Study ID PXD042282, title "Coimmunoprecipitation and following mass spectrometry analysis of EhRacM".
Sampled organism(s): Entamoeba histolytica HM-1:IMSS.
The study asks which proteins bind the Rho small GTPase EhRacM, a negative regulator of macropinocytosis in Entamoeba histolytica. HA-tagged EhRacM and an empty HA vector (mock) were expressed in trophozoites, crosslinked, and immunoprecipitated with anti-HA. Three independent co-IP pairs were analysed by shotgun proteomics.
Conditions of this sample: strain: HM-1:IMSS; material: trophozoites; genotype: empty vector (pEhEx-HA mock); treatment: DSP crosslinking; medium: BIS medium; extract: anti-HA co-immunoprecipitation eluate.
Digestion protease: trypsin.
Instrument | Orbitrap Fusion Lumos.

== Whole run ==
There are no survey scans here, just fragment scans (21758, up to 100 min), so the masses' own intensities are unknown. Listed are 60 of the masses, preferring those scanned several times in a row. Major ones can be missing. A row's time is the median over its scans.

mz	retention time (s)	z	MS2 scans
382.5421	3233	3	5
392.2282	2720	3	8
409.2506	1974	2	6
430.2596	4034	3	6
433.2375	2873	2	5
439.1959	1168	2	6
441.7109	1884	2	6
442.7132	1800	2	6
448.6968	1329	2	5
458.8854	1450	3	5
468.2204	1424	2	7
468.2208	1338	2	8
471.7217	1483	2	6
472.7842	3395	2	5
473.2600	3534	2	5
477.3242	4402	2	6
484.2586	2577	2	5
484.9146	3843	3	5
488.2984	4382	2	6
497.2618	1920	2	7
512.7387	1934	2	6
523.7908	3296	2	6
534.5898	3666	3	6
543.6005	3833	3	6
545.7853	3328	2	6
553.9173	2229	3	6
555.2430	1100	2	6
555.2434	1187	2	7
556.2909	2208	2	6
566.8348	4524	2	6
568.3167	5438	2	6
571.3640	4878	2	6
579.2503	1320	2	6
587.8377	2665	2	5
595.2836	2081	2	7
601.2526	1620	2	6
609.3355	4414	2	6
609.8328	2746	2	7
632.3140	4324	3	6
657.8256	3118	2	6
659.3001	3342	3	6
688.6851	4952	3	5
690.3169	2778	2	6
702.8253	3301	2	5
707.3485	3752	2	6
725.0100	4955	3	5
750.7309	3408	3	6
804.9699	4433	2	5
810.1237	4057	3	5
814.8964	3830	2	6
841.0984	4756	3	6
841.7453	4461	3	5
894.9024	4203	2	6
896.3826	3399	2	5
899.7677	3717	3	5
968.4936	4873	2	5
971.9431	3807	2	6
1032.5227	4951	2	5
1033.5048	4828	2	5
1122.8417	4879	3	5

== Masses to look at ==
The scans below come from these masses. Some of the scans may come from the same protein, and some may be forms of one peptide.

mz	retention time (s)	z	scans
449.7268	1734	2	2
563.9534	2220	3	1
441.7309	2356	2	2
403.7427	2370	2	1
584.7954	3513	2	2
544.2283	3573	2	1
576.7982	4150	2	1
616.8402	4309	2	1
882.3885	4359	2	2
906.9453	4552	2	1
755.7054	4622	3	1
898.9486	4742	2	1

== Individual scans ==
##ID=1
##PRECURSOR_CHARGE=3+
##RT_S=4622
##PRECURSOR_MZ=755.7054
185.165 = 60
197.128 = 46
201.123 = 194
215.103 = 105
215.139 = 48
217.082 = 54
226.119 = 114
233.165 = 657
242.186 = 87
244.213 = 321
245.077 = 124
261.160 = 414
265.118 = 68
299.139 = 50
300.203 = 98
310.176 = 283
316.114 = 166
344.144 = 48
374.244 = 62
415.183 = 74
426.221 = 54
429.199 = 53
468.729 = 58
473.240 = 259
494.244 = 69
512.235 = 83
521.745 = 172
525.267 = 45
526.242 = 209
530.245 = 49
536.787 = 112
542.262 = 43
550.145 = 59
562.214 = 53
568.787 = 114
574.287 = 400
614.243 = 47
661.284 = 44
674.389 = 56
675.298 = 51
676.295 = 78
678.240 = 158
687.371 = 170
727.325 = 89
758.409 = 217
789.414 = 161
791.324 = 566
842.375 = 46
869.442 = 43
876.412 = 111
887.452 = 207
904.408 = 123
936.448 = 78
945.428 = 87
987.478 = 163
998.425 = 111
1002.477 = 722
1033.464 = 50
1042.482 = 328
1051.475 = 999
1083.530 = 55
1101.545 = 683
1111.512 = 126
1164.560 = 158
Peptide call: FLLKGDDM[Oxidation]DIVDEAITYYK
ID confidence: almost certain, 99%
Matched peaks: y2+ = 310.18; y3+ = 473.24; y4+ = 574.29; y5+ = 687.37; y6+ = 758.41; y7+ = 887.45; y8+ = 1002.48; y9+ = 1101.55; b2+ = 261.16; b3+ = 374.24; b6+ = 674.39; b7+ = 789.41; b8+ = 936.45; b8++ = 468.73; b9+ = 1051.48; b9++ = 526.24; b10+ = 1164.56; y7-H2O+ = 869.44; y9-H2O+ = 1083.53; b9-CH4SO+ = 987.48; b9-H2O+ = 1033.46; a2+ = 233.17; IT-H2O internal = 197.13; VD internal = 215.10; IT internal = 215.14; DE-CO internal = 217.08; LK internal = 242.19; DE internal = 245.08; TY internal = 265.12; DEA internal = 316.11; VDE internal = 344.14; VDEA internal = 415.18; DEAI internal = 429.20

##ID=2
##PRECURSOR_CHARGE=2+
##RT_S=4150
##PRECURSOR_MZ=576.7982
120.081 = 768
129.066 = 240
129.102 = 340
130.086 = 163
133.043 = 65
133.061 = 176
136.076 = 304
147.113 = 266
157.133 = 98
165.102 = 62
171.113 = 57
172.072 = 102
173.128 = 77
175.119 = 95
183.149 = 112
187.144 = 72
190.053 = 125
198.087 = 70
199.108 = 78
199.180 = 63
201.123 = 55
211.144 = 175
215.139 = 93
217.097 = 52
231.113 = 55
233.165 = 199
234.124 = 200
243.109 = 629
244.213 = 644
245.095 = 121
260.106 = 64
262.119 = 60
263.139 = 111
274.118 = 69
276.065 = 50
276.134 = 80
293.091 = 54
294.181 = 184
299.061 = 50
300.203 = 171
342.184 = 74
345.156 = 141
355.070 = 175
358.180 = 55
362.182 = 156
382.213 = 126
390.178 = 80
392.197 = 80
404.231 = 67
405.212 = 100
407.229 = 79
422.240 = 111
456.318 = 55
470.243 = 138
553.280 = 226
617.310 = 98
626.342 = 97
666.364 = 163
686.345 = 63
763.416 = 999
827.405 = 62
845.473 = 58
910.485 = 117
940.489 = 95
Peptide call: AGNFPLMQFK
ID confidence: almost certain, 99%
Matched peaks: y1+ = 147.11; y2+ = 294.18; y3+ = 422.24; y4+ = 553.28; y5+ = 666.36; y6+ = 763.42; y6++ = 382.21; y7+ = 910.49; b2+ = 129.07; b3+ = 243.11; b4+ = 390.18; y1-H2O+ = 129.10; y1-NH3+ = 130.09; y3-H2O+ = 404.23; y3-NH3+ = 405.21; a4+ = 362.18; GN internal = 172.07; PL-CO internal = 183.15; PL internal = 211.14; NF-CO internal = 234.12; MQ internal = 260.11; NF internal = 262.12; QF internal = 276.13; PLM internal = 342.18; PLMQ internal = 470.24; PLMQF internal = 617.31; immonium F = 120.08

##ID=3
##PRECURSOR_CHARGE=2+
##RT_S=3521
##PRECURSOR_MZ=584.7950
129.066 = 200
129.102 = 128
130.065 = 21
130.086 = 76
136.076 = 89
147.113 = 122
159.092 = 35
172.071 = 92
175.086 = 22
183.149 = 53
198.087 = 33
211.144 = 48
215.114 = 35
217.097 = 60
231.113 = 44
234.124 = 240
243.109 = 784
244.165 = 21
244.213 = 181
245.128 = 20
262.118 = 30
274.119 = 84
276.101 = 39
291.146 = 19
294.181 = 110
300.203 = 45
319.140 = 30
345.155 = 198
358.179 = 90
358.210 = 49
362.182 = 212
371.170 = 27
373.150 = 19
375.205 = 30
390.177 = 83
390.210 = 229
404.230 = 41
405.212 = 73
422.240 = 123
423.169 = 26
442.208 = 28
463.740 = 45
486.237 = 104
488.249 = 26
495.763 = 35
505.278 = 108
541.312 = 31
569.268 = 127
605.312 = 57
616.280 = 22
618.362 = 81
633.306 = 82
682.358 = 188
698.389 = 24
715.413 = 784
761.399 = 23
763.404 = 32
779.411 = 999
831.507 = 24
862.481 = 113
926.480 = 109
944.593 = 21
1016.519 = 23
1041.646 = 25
Against scan 2, the neutral mass is about 15.99 Da heavier. The peaks in common include scan 2's b2+, b3+, b4+, y1+, y2+ and y3+. Moved by the same mass, divided by the ion's charge: that scan's y5+ to 682.36, y6+ to 779.41, y6++ to 390.21, y7+ to 926.48.
Peptide call: AGNFPLM[Oxidation]QFK
ID confidence: almost certain, 99%
Matched peaks: y1+ = 147.11; y2+ = 294.18; y3+ = 422.24; y5+ = 682.36; y6+ = 779.41; y6++ = 390.21; y7+ = 926.48; y7++ = 463.74; b2+ = 129.07; b3+ = 243.11; b4+ = 390.18; y1-H2O+ = 129.10; y1-NH3+ = 130.09; y3-H2O+ = 404.23; y3-NH3+ = 405.21; y4-CH4SO+ = 505.28; y5-CH4SO+ = 618.36; y6-CH4SO+ = 715.41; y6-CH4SO++ = 358.21; y7-CH4SO+ = 862.48; b4-NH3+ = 373.15; a3+ = 215.11; a4+ = 362.18; GN internal = 172.07; PL-CO internal = 183.15; PL internal = 211.14; NF-CO internal = 234.12; FP internal = 245.13; NF internal = 262.12; M[Oxidation]Q internal = 276.10; GNF internal = 319.14; PLM[Oxidation] internal = 358.18; M[Oxidation]QF internal = 423.17; PLM[Oxidation]Q internal = 486.24; PLM[Oxidation]QF internal = 633.31

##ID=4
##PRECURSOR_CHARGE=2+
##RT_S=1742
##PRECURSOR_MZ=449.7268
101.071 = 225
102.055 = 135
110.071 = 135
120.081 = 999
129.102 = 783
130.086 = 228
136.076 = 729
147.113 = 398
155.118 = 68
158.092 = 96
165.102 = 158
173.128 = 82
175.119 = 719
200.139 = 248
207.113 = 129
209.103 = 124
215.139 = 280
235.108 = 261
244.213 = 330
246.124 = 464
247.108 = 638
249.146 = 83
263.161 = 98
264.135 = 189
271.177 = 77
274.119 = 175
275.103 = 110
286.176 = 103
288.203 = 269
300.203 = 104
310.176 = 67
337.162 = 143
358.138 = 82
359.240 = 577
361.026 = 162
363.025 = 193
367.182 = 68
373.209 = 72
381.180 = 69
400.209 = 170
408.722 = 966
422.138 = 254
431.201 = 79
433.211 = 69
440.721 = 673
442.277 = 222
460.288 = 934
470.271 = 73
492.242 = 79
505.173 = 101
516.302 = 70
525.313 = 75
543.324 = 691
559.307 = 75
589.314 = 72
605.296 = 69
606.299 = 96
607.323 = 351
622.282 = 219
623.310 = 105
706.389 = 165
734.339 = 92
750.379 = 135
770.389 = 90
Peptide call: QYM[Oxidation]TAIR
ID confidence: almost certain, 99%
Matched peaks: y1+ = 175.12; y2+ = 288.20; y3+ = 359.24; y4+ = 460.29; y5+ = 607.32; y6+ = 770.39; y1-NH3+ = 158.09; y2-NH3+ = 271.18; y4-H2O+ = 442.28; y5-CH4SO+ = 543.32; y5-H2O+ = 589.31; y6-CH4SO+ = 706.39; b2-H2O+ = 274.12; b2-NH3+ = 275.10; b3-NH3+ = 422.14; a1+ = 101.07; a2+ = 264.14; prec-H2O++ = 440.72; TAI internal = 286.18; M[Oxidation]TAI internal = 433.21; immonium Y = 136.08

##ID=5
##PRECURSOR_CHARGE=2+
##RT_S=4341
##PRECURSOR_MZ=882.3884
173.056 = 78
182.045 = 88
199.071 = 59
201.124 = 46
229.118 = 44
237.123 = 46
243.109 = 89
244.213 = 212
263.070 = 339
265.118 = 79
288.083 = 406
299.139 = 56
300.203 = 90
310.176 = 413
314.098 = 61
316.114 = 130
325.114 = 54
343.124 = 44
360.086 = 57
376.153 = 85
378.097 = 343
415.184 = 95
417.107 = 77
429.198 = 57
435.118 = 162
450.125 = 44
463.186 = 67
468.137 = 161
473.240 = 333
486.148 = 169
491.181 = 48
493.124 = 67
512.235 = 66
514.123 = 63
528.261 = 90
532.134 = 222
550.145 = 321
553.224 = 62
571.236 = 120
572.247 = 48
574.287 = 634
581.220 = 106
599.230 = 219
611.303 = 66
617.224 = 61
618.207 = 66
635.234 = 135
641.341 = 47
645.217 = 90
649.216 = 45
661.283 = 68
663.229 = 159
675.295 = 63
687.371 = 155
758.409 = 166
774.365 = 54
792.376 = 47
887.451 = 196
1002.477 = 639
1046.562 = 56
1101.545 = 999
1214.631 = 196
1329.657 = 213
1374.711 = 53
Relative to scan 1, the neutral mass is about 501.33 Da lighter. Recurring here: that scan's y2+, y3+, y4+, y5+, y6+, y7+, y8+ and y9+. Shifted by that mass: scan 1's b6+ to 173.06 (b2+ here), b7+ to 288.08 (b3+ here), b8+ to 435.12 (b4+ here), b9+ to 550.15 (b5+ here), b10+ to 663.23 (b6+ here).
Peptide call: GDDM[Oxidation]DIVDEAITYYK
ID confidence: almost certain, 99%
Matched peaks: y2+ = 310.18; y3+ = 473.24; y4+ = 574.29; y5+ = 687.37; y6+ = 758.41; y7+ = 887.45; y8+ = 1002.48; y9+ = 1101.55; y10+ = 1214.63; y11+ = 1329.66; b2+ = 173.06; b3+ = 288.08; b4+ = 435.12; b5+ = 550.15; b6+ = 663.23; b4-H2O+ = 417.11; b5-CH4SO+ = 486.15; b5-H2O+ = 532.13; b6-CH4SO+ = 599.23; b6-H2O+ = 645.22; a6+ = 635.23; DI-CO internal = 201.12; DI internal = 229.12; TY-CO internal = 237.12; DM[Oxidation] internal = 263.07; TY internal = 265.12; DEA internal = 316.11; M[Oxidation]DI internal = 376.15; DDM[Oxidation] internal = 378.10; VDEA internal = 415.18; DEAI internal = 429.20; DM[Oxidation]DI internal = 491.18; DDM[Oxidation]D internal = 493.12

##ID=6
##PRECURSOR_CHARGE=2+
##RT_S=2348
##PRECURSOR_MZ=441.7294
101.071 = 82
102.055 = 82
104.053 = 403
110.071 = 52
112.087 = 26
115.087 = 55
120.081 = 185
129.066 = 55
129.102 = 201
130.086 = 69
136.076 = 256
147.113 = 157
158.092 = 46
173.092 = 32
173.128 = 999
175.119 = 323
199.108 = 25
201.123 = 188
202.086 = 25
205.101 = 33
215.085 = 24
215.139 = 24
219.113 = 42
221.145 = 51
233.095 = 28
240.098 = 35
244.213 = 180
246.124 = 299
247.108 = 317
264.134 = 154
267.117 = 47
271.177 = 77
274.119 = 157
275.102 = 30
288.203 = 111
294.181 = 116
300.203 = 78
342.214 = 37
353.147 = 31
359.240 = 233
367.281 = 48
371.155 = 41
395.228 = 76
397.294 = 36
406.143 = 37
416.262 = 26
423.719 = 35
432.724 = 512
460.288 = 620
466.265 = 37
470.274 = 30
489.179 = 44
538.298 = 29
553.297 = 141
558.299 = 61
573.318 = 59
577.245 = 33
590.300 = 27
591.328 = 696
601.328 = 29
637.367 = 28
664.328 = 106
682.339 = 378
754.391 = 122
Relative to scan 4, the neutral mass is about 15.99 Da lighter. Shared peaks include that scan's y1+, y2+, y3+ and y4+. Shifted by that mass: that scan's y5+ to 591.33, y6+ to 754.39.
Peptide call: QYMTAIR
ID confidence: almost certain, 99%
Matched peaks: y1+ = 175.12; y2+ = 288.20; y3+ = 359.24; y4+ = 460.29; y5+ = 591.33; y6+ = 754.39; y1-NH3+ = 158.09; y2-NH3+ = 271.18; y3-NH3+ = 342.21; y5-H2O+ = 573.32; b2-H2O+ = 274.12; b2-NH3+ = 275.10; b3-NH3+ = 406.14; b5-H2O+ = 577.25; a1+ = 101.07; a2+ = 264.13; prec-H2O++ = 432.72; TA internal = 173.09; MT-CO internal = 205.10; MT-H2O internal = 215.09; MT internal = 233.10; immonium M = 104.05; immonium R-NH3 = 112.09; immonium Y = 136.08
Looks chimeric with: SLESATFK [z=2] - y1+ = 147.11; b2+ = 201.12; y2+ = 294.18; y3+ = 395.23; y4+ = 466.27; y5+ = 553.30; y6+ = 682.34

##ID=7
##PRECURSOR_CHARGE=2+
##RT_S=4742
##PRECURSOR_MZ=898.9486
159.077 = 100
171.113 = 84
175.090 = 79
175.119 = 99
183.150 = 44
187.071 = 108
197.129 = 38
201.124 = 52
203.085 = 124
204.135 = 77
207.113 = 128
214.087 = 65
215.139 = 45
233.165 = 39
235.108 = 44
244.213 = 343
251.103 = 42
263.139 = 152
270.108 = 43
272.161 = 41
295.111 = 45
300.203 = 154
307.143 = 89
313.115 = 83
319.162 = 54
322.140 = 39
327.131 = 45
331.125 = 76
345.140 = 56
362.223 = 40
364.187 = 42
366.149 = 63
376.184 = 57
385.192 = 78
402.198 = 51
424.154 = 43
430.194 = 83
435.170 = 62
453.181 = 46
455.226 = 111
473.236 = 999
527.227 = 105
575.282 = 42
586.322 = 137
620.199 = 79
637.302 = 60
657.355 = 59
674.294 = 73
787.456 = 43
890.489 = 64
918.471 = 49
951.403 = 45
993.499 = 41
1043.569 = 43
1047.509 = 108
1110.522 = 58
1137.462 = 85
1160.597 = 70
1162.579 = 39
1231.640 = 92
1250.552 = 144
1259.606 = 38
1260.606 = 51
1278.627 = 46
Peptide call: MAYSLAIENFALPGDGK
ID confidence: almost certain, 99%
Matched peaks: y2+ = 204.14; y3+ = 319.16; y4+ = 376.18; y5+ = 473.24; y6+ = 586.32; y7+ = 657.36; y9+ = 918.47; y10+ = 1047.51; y11+ = 1160.60; y12+ = 1231.64; b2+ = 203.09; b3+ = 366.15; b4+ = 453.18; b6+ = 637.30; y5-H2O+ = 455.23; b4-H2O+ = 435.17; a2+ = 175.09; PGD internal = 270.11; SLA internal = 272.16; AYS internal = 322.14; PGDG internal = 327.13; YSL internal = 364.19

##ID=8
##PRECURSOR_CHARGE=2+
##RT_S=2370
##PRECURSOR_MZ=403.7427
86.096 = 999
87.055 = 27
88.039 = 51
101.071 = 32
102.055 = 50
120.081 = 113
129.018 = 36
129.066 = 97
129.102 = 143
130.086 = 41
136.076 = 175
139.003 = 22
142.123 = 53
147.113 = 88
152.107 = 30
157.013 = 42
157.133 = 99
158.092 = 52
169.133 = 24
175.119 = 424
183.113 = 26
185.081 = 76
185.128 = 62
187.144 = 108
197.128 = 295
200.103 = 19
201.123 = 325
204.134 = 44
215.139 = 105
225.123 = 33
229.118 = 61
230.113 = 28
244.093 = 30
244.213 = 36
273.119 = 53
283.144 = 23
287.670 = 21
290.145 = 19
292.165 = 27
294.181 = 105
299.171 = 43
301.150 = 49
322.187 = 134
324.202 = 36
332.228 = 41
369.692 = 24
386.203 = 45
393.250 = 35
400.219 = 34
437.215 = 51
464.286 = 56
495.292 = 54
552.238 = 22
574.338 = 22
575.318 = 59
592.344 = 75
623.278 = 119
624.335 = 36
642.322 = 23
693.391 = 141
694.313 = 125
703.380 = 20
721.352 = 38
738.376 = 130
Peptide call: LTQAVFK
ID confidence: almost certain, 99%
Matched peaks: y1+ = 147.11; y2+ = 294.18; y3+ = 393.25; y4+ = 464.29; y5+ = 592.34; y6+ = 693.39; b2+ = 215.14; y1-H2O+ = 129.10; y1-NH3+ = 130.09; y5-NH3+ = 575.32; b2-H2O+ = 197.13; b5-H2O+ = 495.29; a2+ = 187.14; QA internal = 200.10; TQ internal = 230.11; QAV internal = 299.17; TQA internal = 301.15; TQAV internal = 400.22; immonium L/I = 86.10; immonium Q = 101.07; immonium F = 120.08

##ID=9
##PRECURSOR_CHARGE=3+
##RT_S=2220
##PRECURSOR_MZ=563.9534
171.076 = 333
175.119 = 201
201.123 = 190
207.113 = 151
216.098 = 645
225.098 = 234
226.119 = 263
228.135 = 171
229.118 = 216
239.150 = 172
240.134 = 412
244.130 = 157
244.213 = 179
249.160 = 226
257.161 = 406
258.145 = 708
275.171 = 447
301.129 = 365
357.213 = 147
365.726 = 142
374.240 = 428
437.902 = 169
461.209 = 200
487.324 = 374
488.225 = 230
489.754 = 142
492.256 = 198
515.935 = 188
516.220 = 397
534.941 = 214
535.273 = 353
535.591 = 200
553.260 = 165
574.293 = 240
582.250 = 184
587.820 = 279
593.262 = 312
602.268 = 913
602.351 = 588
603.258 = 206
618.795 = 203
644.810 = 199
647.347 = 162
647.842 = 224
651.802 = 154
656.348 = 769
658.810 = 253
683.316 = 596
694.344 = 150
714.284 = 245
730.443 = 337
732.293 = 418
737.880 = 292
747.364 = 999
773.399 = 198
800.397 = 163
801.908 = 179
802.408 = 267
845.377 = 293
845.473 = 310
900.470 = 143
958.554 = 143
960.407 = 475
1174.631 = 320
Peptide call: SGAYHSELDKDIVQK
ID confidence: almost certain, 99%
Matched peaks: y2+ = 275.17; y3+ = 374.24; y4+ = 487.32; y5+ = 602.35; y6+ = 730.44; y6++ = 365.73; y7+ = 845.47; y8+ = 958.55; y10+ = 1174.63; y10++ = 587.82; y11++ = 656.35; y12++ = 737.88; y12+++ = 492.26; y13++ = 773.40; y13+++ = 515.94; y14++ = 801.91; y14+++ = 534.94; b3+ = 216.10; b5+ = 516.22; b6+ = 603.26; b7+ = 732.29; b8+ = 845.38; b9+ = 960.41; b11++ = 602.27; b12++ = 658.81; y2-H2O+ = 257.16; y2-NH3+ = 258.15; y3-NH3+ = 357.21; y11-H2O++ = 647.35; y11-NH3++ = 647.84; b7-H2O+ = 714.28; b11-H2O++ = 593.26; a5+ = 488.23; LD-CO internal = 201.12; HS internal = 225.10; VQ internal = 228.14; LD internal = 229.12; DK internal = 244.13; YH internal = 301.13; y14+++ 13C = 535.27; y14++ 13C = 802.41

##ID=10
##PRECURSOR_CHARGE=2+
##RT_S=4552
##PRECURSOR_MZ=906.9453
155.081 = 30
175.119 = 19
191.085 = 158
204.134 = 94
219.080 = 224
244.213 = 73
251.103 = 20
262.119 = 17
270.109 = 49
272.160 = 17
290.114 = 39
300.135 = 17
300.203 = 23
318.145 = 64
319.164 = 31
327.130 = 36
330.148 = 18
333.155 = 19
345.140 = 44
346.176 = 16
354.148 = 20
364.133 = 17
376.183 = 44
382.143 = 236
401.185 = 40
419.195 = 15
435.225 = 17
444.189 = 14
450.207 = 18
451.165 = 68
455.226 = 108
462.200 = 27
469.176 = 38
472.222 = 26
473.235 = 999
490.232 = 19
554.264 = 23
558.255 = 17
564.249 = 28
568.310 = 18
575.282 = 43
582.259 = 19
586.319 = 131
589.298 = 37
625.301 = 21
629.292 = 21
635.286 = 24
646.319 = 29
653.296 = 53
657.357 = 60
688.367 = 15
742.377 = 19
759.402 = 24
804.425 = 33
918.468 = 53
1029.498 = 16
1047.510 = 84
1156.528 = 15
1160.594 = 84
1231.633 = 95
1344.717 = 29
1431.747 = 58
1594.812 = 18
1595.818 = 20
Compared with scan 7, this peptide measures about 15.99 Da heavier. Shared peaks include scan 7's y4+, y5+, y6+, y7+, y9+, y10+, y11+ and y12+. Shifted by that mass: that scan's b2+ to 219.08, b3+ to 382.14, b4+ to 469.18, b6+ to 653.30.
Peptide call: M[Oxidation]AYSLAIENFALPGDGK
ID confidence: almost certain, 99%
Matched peaks: y2+ = 204.13; y3+ = 319.16; y4+ = 376.18; y5+ = 473.24; y6+ = 586.32; y7+ = 657.36; y8+ = 804.43; y9+ = 918.47; y10+ = 1047.51; y11+ = 1160.59; y12+ = 1231.63; y13+ = 1344.72; y14+ = 1431.75; y15+ = 1594.81; b2+ = 219.08; b3+ = 382.14; b4+ = 469.18; b5+ = 582.26; b6+ = 653.30; b10+ = 1156.53; y5-H2O+ = 455.23; y6-H2O+ = 568.31; y10-H2O+ = 1029.50; b2-CH4SO+ = 155.08; b3-CH4SO+ = 318.15; b3-H2O+ = 364.13; b4-H2O+ = 451.17; b5-H2O+ = 564.25; b6-CH4SO+ = 589.30; b6-H2O+ = 635.29; a2+ = 191.09; a3+ = 354.15; a5+ = 554.26; a6+ = 625.30; YS internal = 251.10; NF internal = 262.12; PGD internal = 270.11; SLA internal = 272.16; PGDG internal = 327.13; NFA internal = 333.16; AYSL internal = 435.23; ENFA internal = 462.20; y15+ 13C = 1595.82

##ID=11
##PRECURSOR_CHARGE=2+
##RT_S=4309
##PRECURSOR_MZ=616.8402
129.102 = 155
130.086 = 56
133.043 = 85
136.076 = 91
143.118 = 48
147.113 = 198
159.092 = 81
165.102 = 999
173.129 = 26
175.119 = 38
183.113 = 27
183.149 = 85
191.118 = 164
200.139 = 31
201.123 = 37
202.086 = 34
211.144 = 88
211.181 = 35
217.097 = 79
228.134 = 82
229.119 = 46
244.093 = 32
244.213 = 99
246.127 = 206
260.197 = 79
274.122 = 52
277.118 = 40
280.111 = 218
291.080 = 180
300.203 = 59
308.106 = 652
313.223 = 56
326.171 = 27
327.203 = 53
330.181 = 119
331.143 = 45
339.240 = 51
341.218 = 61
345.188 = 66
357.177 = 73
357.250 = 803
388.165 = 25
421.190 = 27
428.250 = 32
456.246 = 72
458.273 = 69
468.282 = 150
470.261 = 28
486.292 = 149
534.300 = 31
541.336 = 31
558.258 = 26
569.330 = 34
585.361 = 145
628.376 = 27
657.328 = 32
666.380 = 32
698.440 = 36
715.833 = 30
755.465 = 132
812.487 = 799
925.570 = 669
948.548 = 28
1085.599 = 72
Peptide call: FC[Carbamidomethyl]LGGIVEPLK
ID confidence: almost certain, 99%
Matched peaks: y1+ = 147.11; y2+ = 260.20; y3+ = 357.25; y4+ = 486.29; y5+ = 585.36; y6+ = 698.44; y7+ = 755.47; y8+ = 812.49; y9+ = 925.57; y10+ = 1085.60; b2+ = 308.11; b3+ = 421.19; y1-H2O+ = 129.10; y1-NH3+ = 130.09; y3-H2O+ = 339.24; y4-H2O+ = 468.28; y10-H2O++ = 534.30; a2+ = 280.11; PL-CO internal = 183.15; VE-CO internal = 201.12; PL internal = 211.14; LGG internal = 228.13; VE internal = 229.12; C[Carbamidomethyl]L-CO internal = 246.13; C[Carbamidomethyl]L internal = 274.12; VEP internal = 326.17; GGIV internal = 327.20; C[Carbamidomethyl]LG internal = 331.14; LGGI internal = 341.22; C[Carbamidomethyl]LGG internal = 388.17; immonium C(cam) = 133.04

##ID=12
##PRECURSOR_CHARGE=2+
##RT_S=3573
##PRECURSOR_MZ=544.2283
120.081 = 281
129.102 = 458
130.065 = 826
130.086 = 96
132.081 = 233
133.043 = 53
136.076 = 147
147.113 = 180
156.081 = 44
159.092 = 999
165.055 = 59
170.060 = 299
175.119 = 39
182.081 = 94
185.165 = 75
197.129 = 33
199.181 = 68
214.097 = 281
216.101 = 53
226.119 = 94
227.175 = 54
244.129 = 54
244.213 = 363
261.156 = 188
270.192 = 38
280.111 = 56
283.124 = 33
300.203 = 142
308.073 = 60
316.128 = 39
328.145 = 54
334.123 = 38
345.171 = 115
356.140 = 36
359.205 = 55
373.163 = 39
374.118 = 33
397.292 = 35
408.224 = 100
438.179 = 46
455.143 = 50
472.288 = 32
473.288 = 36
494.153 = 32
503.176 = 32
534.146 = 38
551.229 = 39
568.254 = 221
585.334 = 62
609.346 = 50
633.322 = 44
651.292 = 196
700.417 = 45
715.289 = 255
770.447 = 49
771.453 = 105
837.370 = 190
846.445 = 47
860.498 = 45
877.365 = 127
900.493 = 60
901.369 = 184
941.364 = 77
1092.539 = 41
Peptide call: WWM[Oxidation]C[Carbamidomethyl]FNK
ID confidence: almost certain, 99%
Matched peaks: y1+ = 147.11; y2+ = 261.16; y3+ = 408.22; y4+ = 568.25; y5+ = 715.29; y6+ = 901.37; b2+ = 373.16; y1-H2O+ = 129.10; y1-NH3+ = 130.09; y2-NH3+ = 244.13; y4-NH3+ = 551.23; y5-CH4SO+ = 651.29; y6-CH4SO+ = 837.37; a2+ = 345.17; M[Oxidation]C[Carbamidomethyl]F internal = 455.14; WM[Oxidation]C[Carbamidomethyl] internal = 494.15; immonium F = 120.08; immonium C(cam) = 133.04; immonium W = 159.09

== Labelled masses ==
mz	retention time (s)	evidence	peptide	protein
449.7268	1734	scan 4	QYM[Oxidation]TAIR	EHI_174910
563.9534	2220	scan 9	SGAYHSELDKDIVQK	EHI_174910
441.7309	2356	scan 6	QYMTAIR	EHI_174910
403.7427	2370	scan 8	LTQAVFK	EHI_174910
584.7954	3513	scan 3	AGNFPLM[Oxidation]QFK	EHI_174910
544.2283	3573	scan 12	WWM[Oxidation]C[Carbamidomethyl]FNK	EHI_174910
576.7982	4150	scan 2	AGNFPLMQFK	EHI_174910
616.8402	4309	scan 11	FC[Carbamidomethyl]LGGIVEPLK	EHI_174910
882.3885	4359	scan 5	GDDM[Oxidation]DIVDEAITYYK	EHI_174910
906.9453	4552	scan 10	M[Oxidation]AYSLAIENFALPGDGK	EHI_174910
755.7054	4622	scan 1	FLLKGDDM[Oxidation]DIVDEAITYYK	EHI_174910
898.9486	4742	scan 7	MAYSLAIENFALPGDGK	EHI_174910

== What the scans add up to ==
- Scans 1, 2, 3, 4, 5, 6, 7, 8, 9, 10, 11 and 12: 9 peptides of Actin-related protein 2/3 complex subunit 3 (EHI_174910, O15604). These scans cover residues 15-39, 48-66, 110-137, 146-152, 159-165 and 174-180 of its 188 residues.